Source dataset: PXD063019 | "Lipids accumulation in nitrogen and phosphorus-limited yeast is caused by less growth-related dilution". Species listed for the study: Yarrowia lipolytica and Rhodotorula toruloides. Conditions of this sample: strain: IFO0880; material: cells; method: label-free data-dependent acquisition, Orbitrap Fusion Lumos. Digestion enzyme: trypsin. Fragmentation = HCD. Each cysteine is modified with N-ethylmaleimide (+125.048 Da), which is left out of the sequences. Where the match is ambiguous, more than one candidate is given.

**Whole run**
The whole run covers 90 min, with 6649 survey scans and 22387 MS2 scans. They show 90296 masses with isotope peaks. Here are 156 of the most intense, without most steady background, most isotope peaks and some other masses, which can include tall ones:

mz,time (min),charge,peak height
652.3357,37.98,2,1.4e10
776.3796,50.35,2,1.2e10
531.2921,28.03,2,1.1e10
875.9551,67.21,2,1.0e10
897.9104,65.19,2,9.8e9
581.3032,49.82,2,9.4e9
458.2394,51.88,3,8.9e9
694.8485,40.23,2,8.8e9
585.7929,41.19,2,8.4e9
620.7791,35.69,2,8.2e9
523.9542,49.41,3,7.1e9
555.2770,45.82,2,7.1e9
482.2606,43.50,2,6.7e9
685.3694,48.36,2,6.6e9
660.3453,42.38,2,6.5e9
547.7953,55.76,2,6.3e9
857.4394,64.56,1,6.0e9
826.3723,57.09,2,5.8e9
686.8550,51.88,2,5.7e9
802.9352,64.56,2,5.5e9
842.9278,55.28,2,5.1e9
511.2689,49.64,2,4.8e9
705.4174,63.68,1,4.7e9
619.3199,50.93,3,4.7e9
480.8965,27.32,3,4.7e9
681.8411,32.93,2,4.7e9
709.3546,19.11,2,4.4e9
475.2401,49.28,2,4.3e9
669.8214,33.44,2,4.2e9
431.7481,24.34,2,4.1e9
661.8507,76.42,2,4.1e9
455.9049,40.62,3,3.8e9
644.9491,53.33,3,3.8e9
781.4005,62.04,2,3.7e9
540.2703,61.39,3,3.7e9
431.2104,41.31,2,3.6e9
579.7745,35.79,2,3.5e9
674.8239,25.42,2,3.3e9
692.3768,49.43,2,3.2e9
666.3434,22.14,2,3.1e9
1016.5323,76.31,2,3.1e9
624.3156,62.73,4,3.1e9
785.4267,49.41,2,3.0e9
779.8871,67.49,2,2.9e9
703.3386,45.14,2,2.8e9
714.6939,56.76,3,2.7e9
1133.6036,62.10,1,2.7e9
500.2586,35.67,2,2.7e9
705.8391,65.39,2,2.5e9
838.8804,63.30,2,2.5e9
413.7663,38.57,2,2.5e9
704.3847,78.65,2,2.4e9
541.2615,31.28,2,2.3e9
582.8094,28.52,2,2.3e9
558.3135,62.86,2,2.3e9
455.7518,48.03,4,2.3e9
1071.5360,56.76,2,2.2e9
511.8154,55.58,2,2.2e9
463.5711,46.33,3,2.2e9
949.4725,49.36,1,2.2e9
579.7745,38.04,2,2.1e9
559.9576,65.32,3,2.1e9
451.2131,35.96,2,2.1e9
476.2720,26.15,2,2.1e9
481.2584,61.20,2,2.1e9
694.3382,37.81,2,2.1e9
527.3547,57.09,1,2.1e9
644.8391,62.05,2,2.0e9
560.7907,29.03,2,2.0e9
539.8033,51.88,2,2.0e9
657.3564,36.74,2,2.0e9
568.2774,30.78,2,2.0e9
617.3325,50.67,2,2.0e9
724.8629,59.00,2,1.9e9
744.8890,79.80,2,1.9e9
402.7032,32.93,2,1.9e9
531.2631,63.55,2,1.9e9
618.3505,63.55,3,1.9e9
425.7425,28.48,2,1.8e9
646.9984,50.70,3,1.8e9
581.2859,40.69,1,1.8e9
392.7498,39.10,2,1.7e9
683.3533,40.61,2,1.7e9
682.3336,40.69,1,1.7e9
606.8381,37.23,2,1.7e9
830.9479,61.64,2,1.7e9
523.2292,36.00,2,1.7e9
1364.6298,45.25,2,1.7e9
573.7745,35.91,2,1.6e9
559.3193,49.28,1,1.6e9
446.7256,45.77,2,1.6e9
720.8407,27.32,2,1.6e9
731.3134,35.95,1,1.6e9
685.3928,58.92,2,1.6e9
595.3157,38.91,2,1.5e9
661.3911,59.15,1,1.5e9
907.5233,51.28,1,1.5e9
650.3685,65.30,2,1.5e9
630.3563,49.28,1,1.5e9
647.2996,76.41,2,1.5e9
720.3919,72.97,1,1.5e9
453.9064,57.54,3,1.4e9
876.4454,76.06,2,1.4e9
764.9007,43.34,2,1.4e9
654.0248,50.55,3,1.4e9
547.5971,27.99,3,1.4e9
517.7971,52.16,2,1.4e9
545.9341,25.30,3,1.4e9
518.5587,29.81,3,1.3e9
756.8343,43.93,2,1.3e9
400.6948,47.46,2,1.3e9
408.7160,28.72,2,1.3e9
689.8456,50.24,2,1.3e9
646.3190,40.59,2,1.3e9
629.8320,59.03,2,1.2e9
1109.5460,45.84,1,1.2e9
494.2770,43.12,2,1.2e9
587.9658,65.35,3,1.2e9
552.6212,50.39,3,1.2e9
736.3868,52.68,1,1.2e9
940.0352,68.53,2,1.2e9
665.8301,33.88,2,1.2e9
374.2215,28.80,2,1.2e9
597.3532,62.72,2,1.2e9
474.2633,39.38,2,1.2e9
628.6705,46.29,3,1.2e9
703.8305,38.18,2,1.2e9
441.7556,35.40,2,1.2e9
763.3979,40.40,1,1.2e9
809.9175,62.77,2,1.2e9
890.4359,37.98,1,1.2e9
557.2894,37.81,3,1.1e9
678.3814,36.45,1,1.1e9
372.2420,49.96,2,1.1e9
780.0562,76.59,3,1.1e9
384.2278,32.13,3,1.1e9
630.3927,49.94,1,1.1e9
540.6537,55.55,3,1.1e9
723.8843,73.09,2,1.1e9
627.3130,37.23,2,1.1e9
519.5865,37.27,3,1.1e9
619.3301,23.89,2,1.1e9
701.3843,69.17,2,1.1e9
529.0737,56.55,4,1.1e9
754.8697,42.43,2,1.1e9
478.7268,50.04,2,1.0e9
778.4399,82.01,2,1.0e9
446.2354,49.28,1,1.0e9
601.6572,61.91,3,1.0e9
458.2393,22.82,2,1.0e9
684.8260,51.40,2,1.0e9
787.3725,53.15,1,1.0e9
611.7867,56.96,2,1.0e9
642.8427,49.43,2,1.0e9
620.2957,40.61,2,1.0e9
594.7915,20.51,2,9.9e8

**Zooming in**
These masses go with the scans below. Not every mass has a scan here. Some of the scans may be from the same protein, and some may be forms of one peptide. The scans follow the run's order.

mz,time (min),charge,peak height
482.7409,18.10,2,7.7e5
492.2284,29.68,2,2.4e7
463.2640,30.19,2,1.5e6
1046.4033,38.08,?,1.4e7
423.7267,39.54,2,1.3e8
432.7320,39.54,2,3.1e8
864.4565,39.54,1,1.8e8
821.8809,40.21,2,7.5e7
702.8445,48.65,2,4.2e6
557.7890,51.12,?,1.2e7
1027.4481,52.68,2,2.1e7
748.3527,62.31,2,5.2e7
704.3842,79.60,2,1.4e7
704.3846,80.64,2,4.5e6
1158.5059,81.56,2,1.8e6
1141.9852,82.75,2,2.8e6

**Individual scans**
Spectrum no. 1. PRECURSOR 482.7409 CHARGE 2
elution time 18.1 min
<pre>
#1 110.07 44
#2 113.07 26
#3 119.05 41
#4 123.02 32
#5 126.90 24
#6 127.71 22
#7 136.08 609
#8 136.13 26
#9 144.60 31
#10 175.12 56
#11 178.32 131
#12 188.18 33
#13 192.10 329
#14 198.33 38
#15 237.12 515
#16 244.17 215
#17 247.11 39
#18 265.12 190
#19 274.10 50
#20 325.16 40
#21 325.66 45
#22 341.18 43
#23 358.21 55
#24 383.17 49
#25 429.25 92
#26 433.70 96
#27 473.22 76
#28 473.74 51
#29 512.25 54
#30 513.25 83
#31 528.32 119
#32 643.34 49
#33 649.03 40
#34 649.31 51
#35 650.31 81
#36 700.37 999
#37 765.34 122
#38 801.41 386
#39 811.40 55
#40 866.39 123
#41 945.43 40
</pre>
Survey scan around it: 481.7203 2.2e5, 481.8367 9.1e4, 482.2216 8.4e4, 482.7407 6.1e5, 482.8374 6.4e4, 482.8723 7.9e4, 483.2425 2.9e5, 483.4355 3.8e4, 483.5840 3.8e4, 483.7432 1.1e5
Peak labels:
700.37,y7
136.08,imm Y
237.12,a2
801.41,y8
244.17,y2
265.12,b2
528.32,y5
429.25,y4
358.21,y3
473.74,precursor-H2O 2+
274.10,internal TGD
643.34,y6
341.18,y3-NH3
247.11,b2-H2O
Interpretation: YTGDVANPK
Chance of being right: 0.99

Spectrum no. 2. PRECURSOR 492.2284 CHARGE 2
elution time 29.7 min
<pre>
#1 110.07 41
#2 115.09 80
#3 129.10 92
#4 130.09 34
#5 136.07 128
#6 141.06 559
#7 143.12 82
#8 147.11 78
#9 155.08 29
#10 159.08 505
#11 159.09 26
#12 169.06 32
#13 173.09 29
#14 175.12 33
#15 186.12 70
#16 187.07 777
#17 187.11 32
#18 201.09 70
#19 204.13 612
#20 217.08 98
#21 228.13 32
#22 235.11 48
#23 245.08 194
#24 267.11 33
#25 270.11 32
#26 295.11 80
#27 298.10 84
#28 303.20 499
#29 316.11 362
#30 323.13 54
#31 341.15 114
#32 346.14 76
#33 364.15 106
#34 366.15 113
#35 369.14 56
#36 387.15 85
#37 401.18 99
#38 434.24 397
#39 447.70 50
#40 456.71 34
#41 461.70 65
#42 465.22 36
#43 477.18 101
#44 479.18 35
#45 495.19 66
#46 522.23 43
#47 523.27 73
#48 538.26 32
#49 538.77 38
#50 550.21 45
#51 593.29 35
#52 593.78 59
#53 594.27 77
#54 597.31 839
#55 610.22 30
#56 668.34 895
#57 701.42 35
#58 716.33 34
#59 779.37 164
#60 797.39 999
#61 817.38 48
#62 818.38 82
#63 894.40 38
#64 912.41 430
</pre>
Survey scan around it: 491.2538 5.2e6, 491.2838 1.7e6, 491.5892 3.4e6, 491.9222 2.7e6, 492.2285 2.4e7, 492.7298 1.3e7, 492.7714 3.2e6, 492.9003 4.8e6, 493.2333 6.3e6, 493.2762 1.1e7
Peak labels:
797.39,y7
668.34,y6
597.31,y5
187.07,b2
204.13,y2
159.08,a2
303.20,y3
912.41,y8
434.24,y4
316.11,b3
245.08,internal DE
779.37,y7-H2O
136.07,imm Y
366.15,internal AYM
364.15,internal EAY
217.08,internal DE-CO
129.10,y1-H2O
387.15,b4
298.10,b3-H2O
295.11,internal YM
147.11,y1
346.14,internal EAY-H2O
201.09,internal EA
186.12,y2-H2O
495.19,internal EAYM
369.14,b4-H2O
447.70,y8-H2O 2+
235.11,internal AY
550.21,b5
894.40,y8-H2O
465.22,internal AYMV
479.18,internal DEAY
130.09,y1-NH3
456.71,y8 2+
267.11,internal YM-CO
169.06,b2-H2O
187.11,y2-NH3
173.09,internal EA-CO
Interpretation: ADEAYMVGK
Chance of being right: 0.99

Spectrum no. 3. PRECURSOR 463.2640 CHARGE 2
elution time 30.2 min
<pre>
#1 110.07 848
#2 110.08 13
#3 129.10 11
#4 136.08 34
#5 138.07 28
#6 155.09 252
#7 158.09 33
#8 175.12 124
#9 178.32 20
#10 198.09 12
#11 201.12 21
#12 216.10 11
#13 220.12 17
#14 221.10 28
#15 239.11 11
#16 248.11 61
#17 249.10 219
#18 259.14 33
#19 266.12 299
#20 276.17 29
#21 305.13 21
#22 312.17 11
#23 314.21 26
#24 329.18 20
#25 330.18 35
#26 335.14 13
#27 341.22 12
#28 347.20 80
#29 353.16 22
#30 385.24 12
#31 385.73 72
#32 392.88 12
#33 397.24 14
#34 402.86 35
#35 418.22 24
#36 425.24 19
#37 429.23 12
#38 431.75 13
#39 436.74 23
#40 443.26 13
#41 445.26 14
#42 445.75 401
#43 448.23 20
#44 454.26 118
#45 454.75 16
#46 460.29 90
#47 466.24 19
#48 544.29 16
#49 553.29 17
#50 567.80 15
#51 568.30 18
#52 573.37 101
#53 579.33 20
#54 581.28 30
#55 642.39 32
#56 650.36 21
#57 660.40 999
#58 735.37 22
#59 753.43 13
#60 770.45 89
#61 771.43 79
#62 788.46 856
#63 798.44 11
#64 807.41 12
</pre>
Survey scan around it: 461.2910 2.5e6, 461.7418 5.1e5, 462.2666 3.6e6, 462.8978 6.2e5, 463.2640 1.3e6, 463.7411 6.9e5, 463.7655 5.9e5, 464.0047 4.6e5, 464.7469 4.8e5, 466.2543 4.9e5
Peak labels:
660.40,y6
788.46,y7
110.07,imm H
266.12,b2
249.10,b2-NH3
175.12,y1
454.26,precursor-H2O 2+
573.37,y5
460.29,y4
770.45,y7-H2O
347.20,y3
771.43,y7-NH3
385.73,y7-H2O 2+
248.11,b2-H2O
330.18,y3-NH3
158.09,y1-NH3
259.14,y2-NH3
642.39,y6-H2O
276.17,y2
314.21,internal SLL
353.16,b3
650.36,b6
201.12,internal SL
448.23,b4-H2O
329.18,internal QSL
579.33,b5
466.24,b4
454.75,precursor-NH3 2+
443.26,y4-NH3
335.14,b3-H2O
198.09,internal QS-H2O
385.24,internal SLLA
216.10,internal QS
Interpretation: HQSLLATR
Chance of being right: 0.99

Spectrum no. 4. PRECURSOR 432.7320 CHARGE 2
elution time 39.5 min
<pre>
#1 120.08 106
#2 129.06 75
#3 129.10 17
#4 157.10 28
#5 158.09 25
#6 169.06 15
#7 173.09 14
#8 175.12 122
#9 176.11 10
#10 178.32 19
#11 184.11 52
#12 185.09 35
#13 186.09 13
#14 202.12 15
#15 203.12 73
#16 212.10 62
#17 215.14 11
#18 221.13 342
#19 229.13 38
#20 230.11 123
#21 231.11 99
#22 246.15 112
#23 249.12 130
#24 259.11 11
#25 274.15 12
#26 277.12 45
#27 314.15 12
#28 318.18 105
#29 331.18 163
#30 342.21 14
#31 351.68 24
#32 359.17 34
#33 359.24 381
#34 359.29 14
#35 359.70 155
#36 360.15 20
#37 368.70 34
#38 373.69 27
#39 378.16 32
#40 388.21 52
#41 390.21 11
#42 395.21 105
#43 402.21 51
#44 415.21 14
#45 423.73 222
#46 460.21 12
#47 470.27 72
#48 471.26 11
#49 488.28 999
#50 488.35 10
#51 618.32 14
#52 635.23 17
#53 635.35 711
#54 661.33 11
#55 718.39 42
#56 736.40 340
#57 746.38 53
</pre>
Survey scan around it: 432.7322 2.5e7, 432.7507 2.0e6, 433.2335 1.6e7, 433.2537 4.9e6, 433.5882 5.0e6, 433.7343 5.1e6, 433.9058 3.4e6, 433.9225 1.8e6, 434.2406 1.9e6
Peak labels:
488.28,y4
635.35,y5
359.24,y3
221.13,internal TF-CO
736.40,y6
423.73,precursor-H2O 2+
359.70,y6-H2O 2+
249.12,internal TF
230.11,b3
175.12,y1
246.15,y2
120.08,imm F
318.18,y5 2+
395.21,y7-H2O 2+
231.11,internal TF-H2O
129.06,b2
470.27,y4-H2O
212.10,b3-H2O
277.12,internal FE
718.39,y6-H2O
229.13,y2-NH3
368.70,y6 2+
359.17,b4-H2O
378.16,internal TFE
158.09,y1-NH3
360.15,internal TFE-H2O
202.12,a3
173.09,internal AT
342.21,y3-NH3
618.32,y5-NH3
259.11,internal FE-H2O
471.26,y4-NH3
Interpretation: GATFEIAR
Chance of being right: 0.99

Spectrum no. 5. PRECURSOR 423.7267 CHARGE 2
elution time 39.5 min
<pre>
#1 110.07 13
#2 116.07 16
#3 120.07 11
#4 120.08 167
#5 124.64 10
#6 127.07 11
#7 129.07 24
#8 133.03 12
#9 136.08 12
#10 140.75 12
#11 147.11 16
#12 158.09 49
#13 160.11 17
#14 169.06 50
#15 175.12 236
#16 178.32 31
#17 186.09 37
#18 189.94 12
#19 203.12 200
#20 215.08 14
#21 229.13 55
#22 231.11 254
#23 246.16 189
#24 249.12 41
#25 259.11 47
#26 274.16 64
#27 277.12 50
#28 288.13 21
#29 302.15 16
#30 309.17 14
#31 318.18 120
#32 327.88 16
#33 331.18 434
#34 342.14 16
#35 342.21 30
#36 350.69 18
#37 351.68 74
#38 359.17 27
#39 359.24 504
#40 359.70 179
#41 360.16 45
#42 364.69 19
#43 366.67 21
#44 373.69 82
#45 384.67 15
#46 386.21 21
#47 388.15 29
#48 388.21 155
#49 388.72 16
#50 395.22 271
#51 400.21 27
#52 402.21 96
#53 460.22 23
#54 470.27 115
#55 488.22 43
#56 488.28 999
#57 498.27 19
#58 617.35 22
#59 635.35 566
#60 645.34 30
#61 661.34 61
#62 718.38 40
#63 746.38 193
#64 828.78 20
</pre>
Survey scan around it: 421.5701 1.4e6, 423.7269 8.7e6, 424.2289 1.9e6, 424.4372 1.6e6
Relative to scan 4, the neutral mass is about 18.01 Da lighter. Recurring here: that scan's b2, y1, y2, y3, y4, y5 and y5 2+. Moved by the same mass, divided by the ion's charge: that scan's y6 to 718.38, y6 2+ to 359.70.
Peak labels:
488.28,y4
635.35,y5
359.24,y3
331.18,a4
395.22,y7 2+
231.11,internal T(-h2o)F
175.12,y1
203.12,internal T(-h2o)F-CO
246.16,y2
359.70,y6 2+
120.08,imm F
318.18,y5 2+
470.27,y4-H2O
229.13,y2-NH3
277.12,internal FE
158.09,y1-NH3
259.11,internal FE-H2O
360.16,internal T(-h2o)FE
488.22,b5
249.12,internal FE-CO
718.38,y6
342.21,y3-NH3
359.17,b4
129.07,b2
386.21,y7-H2O 2+
350.69,y6-H2O 2+
342.14,internal T(-h2o)FE-H2O
302.15,internal AT(-h2o)F
309.17,y5-H2O 2+
Interpretation: GAT(-h2o)FEIAR
Chance of being right: 0.90

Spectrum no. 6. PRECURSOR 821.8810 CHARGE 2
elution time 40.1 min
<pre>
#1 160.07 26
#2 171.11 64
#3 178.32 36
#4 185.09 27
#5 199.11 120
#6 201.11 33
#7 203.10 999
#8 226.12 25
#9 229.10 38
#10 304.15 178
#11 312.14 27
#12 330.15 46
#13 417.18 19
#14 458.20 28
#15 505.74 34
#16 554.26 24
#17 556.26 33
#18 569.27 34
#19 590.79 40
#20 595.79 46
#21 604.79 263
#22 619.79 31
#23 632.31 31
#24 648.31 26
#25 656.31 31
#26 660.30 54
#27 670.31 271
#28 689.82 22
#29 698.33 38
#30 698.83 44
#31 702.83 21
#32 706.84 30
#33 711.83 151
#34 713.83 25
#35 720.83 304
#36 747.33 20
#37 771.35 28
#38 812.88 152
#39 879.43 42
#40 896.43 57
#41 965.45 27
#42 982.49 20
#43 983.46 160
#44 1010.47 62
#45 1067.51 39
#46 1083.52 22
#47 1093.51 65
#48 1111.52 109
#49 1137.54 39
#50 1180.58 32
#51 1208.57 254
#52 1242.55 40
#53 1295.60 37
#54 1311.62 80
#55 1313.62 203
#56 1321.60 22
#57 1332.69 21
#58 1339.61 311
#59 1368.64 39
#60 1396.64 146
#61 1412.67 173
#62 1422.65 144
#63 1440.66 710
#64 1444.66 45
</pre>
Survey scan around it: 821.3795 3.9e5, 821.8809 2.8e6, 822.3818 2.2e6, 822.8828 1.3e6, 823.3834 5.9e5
Peak labels:
203.10,y2
1440.66,b14
1339.61,b13
720.83,b14 2+
670.31,b13 2+
604.79,b12 2+
1208.57,b12
1313.62,y13
304.15,y3
1412.67,a14
983.46,b9
812.88,precursor-H2O 2+
711.83,b14-H2O 2+
1422.65,b14-H2O
199.11,b2
1111.52,y11-H2O
1311.62,a13
171.11,a2
896.43,b8
660.30,y7
595.79,b12-H2O 2+
330.15,b3
1444.66,y14
1137.54,b11
229.10,internal PM
1295.60,y13-H2O
569.27,b11 2+
201.11,internal PM-CO
556.26,y11-H2O 2+
1180.58,a12
771.35,y15 2+
458.20,internal PGAMT
185.09,y2-H2O
312.14,b3-H2O
965.45,b9-H2O
648.31,y13-H2O 2+
226.12,internal PGA
713.83,y14-H2O 2+
1321.60,b13-H2O
747.33,y8
417.18,y4-H2O
Interpretation: TPMPSRPESPGAMTPS
Chance of being right: 0.99

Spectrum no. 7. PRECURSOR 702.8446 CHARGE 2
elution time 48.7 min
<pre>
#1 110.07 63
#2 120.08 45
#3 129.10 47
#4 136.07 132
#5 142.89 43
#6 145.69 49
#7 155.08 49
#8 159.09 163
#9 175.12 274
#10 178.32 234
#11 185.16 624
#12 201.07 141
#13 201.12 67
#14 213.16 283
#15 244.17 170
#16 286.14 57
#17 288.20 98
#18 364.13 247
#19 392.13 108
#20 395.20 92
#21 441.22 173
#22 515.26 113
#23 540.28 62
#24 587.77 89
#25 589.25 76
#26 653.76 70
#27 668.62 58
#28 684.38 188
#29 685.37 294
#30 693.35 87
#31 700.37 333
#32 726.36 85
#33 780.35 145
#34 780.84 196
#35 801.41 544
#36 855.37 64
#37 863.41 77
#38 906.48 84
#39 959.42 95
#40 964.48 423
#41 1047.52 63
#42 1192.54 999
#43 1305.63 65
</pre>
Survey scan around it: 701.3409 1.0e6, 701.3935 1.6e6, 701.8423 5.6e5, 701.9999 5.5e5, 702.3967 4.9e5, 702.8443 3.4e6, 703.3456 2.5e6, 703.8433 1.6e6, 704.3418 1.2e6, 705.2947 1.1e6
Relative to scan 1, the neutral mass is about 440.21 Da heavier. The peaks in common include scan 1's y2, y7 and y8.
Peak labels:
1192.54,y10
185.16,a2
801.41,y8
964.48,y9
700.37,y7
213.16,b2
364.13,internal CY-CO
441.22,b3
244.17,y2
136.07,imm Y
392.13,internal CY
587.77,y10-H2O 2+
1305.63,y11
286.14,internal DVA
129.10,y1-H2O
Interpretation: VICYTGDVANPK
Chance of being right: 0.99

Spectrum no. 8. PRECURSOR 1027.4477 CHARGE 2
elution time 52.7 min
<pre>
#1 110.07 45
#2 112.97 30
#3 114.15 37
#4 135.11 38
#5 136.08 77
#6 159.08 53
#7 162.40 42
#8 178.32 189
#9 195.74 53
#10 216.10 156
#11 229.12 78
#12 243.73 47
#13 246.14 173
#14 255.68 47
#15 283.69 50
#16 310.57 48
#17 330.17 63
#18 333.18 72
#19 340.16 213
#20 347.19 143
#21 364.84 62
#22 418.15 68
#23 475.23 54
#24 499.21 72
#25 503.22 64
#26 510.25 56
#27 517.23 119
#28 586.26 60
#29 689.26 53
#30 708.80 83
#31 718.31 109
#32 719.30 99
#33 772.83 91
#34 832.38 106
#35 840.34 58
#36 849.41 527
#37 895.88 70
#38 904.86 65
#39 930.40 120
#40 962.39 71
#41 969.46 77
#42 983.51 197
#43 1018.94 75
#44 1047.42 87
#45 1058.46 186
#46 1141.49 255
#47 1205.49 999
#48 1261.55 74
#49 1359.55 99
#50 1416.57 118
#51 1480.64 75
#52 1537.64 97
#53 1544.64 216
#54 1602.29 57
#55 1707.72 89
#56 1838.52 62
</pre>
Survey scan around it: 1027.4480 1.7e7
Peak labels:
1205.49,b11
849.41,y8
1141.49,b11-CH4SO
1544.64,b15
340.16,internal PGGQ
1058.46,b10
246.14,y2
216.10,internal TN
347.19,y3
930.40,b9
517.23,b6
1416.57,b14
832.38,y8-NH3
1359.55,b13
772.83,b15 2+
1707.72,b16
708.80,b14 2+
229.12,y2-NH3
136.08,imm Y
1018.94,precursor-NH3 2+
1480.64,b15-CH4SO
1261.55,y11
499.21,b6-H2O
895.88,b17-H2O 2+
418.15,b5
904.86,b17 2+
503.22,internal PGGQY
330.17,y3-NH3
510.25,y4
159.08,b2
110.07,imm H
Interpretation: ASDSGVFEHQM(ox)PGGQYTNL
Chance of being right: 0.99

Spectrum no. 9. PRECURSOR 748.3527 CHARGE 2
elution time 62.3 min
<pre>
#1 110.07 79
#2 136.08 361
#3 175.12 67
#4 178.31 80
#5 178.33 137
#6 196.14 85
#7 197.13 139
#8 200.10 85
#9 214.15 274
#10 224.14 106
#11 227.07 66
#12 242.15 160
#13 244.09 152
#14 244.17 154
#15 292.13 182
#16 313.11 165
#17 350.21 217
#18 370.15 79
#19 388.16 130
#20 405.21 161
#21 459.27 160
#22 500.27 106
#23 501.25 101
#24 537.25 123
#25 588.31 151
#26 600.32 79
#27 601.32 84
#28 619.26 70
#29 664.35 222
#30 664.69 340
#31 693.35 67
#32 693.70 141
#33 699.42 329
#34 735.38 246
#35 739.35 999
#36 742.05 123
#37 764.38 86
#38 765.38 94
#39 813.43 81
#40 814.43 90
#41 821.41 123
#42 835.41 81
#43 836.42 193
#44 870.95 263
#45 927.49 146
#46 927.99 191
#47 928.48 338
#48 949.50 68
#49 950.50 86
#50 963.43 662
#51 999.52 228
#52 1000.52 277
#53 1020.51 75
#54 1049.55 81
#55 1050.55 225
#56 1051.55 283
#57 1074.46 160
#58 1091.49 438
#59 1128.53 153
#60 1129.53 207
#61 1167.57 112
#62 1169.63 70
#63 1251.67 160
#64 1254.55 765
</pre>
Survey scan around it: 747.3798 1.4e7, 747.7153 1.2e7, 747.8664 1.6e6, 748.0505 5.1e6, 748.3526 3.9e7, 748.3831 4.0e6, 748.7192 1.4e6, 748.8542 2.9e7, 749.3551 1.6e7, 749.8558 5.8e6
Peak labels:
739.35,precursor-H2O 2+
1254.55,y9
963.43,y7
1091.49,y8
136.08,imm Y
214.15,a2
735.38,y6
292.13,internal YQ
405.21,b3
459.27,y4
242.15,b2
1074.46,y8-NH3
588.31,y5
537.25,y8-H2O 2+
224.14,b2-H2O
619.26,y9-NH3 2+
175.12,y1
Interpretation: QLYQCFEANVR
Chance of being right: 0.99

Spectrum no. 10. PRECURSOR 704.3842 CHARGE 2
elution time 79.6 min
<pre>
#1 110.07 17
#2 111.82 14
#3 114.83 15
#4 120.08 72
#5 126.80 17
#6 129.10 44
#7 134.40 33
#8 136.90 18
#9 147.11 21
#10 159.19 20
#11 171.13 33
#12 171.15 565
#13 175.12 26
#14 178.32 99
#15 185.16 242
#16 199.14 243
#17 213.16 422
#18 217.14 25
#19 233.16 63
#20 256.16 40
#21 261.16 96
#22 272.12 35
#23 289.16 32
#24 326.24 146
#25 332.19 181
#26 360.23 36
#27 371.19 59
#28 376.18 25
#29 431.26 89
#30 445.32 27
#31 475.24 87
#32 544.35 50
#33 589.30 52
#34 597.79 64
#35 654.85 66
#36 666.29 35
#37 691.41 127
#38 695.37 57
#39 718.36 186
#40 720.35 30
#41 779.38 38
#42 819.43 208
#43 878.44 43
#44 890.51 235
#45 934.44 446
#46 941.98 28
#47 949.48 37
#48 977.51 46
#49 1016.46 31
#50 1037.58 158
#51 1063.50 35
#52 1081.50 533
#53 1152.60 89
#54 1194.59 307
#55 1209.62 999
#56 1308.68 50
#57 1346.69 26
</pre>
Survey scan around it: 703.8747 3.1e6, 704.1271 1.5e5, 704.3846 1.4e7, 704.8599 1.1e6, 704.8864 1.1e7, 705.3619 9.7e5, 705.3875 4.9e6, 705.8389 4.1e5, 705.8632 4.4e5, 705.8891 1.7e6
Peak labels:
1209.62,y11
171.15,a2
199.14,b2
890.51,y8
332.19,y3
1037.58,y9
691.41,y6
261.16,y2
431.26,y4
1152.60,y10
120.08,imm F
654.85,y12 2+
371.19,b4
695.37,precursor-H2O 2+
589.30,b6
544.35,y5
1308.68,y12
977.51,b9
129.10,y1-H2O
256.16,b3
360.23,internal FLV
272.12,internal VGD
147.11,y1
Interpretation: VVGDFAQFLVANK
Chance of being right: 0.99
Likely also present: VLLFDTGSVWNR, charge 2, m/z 703.87; its peaks: y1 175.12, b2 213.16, y2 289.16, b3 326.24, y3 475.24, y6 718.36, y8 934.44, y9 1081.50, y10 1194.59

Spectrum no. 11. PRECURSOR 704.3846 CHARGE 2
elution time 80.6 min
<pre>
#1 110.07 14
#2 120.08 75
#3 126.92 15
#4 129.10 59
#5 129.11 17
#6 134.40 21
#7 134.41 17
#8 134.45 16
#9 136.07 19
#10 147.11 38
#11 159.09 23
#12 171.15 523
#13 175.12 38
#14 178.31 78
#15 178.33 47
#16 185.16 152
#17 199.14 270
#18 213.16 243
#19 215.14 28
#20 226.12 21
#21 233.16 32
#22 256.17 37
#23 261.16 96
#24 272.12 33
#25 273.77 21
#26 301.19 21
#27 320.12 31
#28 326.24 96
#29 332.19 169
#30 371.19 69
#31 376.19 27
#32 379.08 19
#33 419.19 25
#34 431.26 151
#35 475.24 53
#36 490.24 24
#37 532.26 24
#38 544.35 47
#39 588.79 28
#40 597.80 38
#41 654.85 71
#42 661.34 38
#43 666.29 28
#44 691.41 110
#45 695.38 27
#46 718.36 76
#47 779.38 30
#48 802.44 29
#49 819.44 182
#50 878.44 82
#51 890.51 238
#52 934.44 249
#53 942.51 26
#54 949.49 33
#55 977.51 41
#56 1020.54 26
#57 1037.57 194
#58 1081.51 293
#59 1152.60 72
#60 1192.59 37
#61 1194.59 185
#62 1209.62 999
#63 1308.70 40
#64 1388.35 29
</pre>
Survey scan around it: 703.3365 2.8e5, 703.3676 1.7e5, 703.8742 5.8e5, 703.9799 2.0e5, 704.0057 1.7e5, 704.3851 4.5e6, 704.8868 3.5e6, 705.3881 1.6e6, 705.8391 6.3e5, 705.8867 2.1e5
The same precursor as scan 10. Shared peaks include scan 10's y5, y6, y8, y9, y10, y11, y12 and y12 2+.
Peak labels:
1209.62,y11
171.15,a2
199.14,b2
213.16,internal LV
890.51,y8
1037.57,y9
332.19,y3
185.16,internal LV-CO
431.26,y4
691.41,y6
261.16,y2
120.08,imm F
1152.60,y10
654.85,y12 2+
371.19,b4
129.10,y1-H2O
544.35,y5
977.51,b9
1308.70,y12
147.11,y1
1192.59,y11-NH3
256.17,b3
272.12,internal VGD
320.12,internal GDF
802.44,y7-NH3
695.38,precursor-H2O 2+
1020.54,y9-NH3
419.19,internal VGDF
Interpretation: VVGDFAQFLVANK
Chance of being right: 0.99

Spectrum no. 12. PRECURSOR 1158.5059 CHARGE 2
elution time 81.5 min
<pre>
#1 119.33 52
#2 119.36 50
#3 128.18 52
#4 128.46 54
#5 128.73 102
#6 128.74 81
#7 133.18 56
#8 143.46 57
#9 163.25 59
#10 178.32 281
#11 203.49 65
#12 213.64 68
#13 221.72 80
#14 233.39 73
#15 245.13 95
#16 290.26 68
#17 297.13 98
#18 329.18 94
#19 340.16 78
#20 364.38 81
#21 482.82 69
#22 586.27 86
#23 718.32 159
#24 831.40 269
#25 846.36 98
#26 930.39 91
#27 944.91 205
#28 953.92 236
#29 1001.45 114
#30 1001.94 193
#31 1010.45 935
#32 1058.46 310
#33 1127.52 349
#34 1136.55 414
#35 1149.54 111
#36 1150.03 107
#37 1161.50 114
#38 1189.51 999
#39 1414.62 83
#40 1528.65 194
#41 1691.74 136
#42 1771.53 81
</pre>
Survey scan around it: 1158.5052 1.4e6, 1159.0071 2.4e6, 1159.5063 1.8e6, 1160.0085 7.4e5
Peak labels:
1189.51,b11
1010.45,b19 2+
1127.52,y10
1058.46,b10
953.92,b18 2+
944.91,b18-H2O 2+
1528.65,b15
1001.94,b19-NH3 2+
1691.74,b16
1001.45,b19-H2O 2+
1161.50,a11
297.13,y2
846.36,b16 2+
245.13,internal LM
329.18,internal TNL
930.39,b9
340.16,internal PGGQ
Interpretation: ASDSGVFEHQMPGGQYTNLMF
Chance of being right: 0.90

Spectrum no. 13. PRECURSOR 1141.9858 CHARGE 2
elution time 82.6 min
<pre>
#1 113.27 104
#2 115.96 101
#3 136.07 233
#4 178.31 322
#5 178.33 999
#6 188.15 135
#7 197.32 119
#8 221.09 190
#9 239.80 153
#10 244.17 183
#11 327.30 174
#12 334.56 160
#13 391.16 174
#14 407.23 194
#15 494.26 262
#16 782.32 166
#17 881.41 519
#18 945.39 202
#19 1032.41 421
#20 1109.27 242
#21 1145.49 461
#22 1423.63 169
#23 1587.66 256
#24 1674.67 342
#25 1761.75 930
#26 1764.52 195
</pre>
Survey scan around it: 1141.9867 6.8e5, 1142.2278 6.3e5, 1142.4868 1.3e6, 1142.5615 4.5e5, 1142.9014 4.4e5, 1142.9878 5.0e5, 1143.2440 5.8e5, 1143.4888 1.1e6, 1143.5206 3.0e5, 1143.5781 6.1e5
Peak labels:
1145.49,y8
1032.41,y7
1674.67,y12
1587.66,y11
136.07,imm Y
945.39,y6
407.23,y3
221.09,b2
244.17,y2
391.16,b4-H2O
782.32,y5
Interpretation: YGSTISSCDVLSYCM(ox)YPK
Chance of being right: 0.99

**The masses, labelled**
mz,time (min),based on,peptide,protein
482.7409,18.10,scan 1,YTGDVANPK,Pyruvate carboxylase (A0A0K3CJJ9)
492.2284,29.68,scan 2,ADEAYMVGK,Pyruvate carboxylase (A0A0K3CJJ9)
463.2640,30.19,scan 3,HQSLLATR,Pyruvate carboxylase (A0A0K3CJJ9)
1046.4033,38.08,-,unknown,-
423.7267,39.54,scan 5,GAT(-h2o)FEIAR,Pyruvate carboxylase (A0A0K3CJJ9)
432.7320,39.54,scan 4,GATFEIAR,Pyruvate carboxylase (A0A0K3CJJ9)
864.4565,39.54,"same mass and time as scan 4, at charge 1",GATFEIAR,Pyruvate carboxylase (A0A0K3CJJ9)
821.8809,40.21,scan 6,TPMPSRPESPGAMTPS,Pyruvate carboxylase (A0A0K3CJJ9)
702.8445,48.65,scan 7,VICYTGDVANPK,Pyruvate carboxylase (A0A0K3CJJ9)
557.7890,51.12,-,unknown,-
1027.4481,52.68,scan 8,ASDSGVFEHQM(ox)PGGQYTNL,Pyruvate carboxylase (A0A0K3CJJ9)
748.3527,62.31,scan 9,QLYQCFEANVR,Pyruvate carboxylase (A0A0K3CJJ9)
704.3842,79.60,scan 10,VVGDFAQFLVANK,Pyruvate carboxylase (A0A0K3CJJ9)
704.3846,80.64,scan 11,VVGDFAQFLVANK,Pyruvate carboxylase (A0A0K3CJJ9)
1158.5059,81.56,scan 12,ASDSGVFEHQMPGGQYTNLMF,Pyruvate carboxylase (A0A0K3CJJ9)
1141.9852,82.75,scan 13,YGSTISSCDVLSYCM(ox)YPK,Pyruvate carboxylase (A0A0K3CJJ9)

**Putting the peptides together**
- Scans 1, 2, 3, 4, 5, 6, 7, 8, 9, 10, 11, 12 and 13: 11 peptides of Pyruvate carboxylase (FGENESH: predicted gene_9.320, A0A0K3CJJ9). These scans cover residues 10-25, 81-89, 433-440, 585-592, 714-725, 855-886, 923-935 and 1008-1025 of its 1190 residues.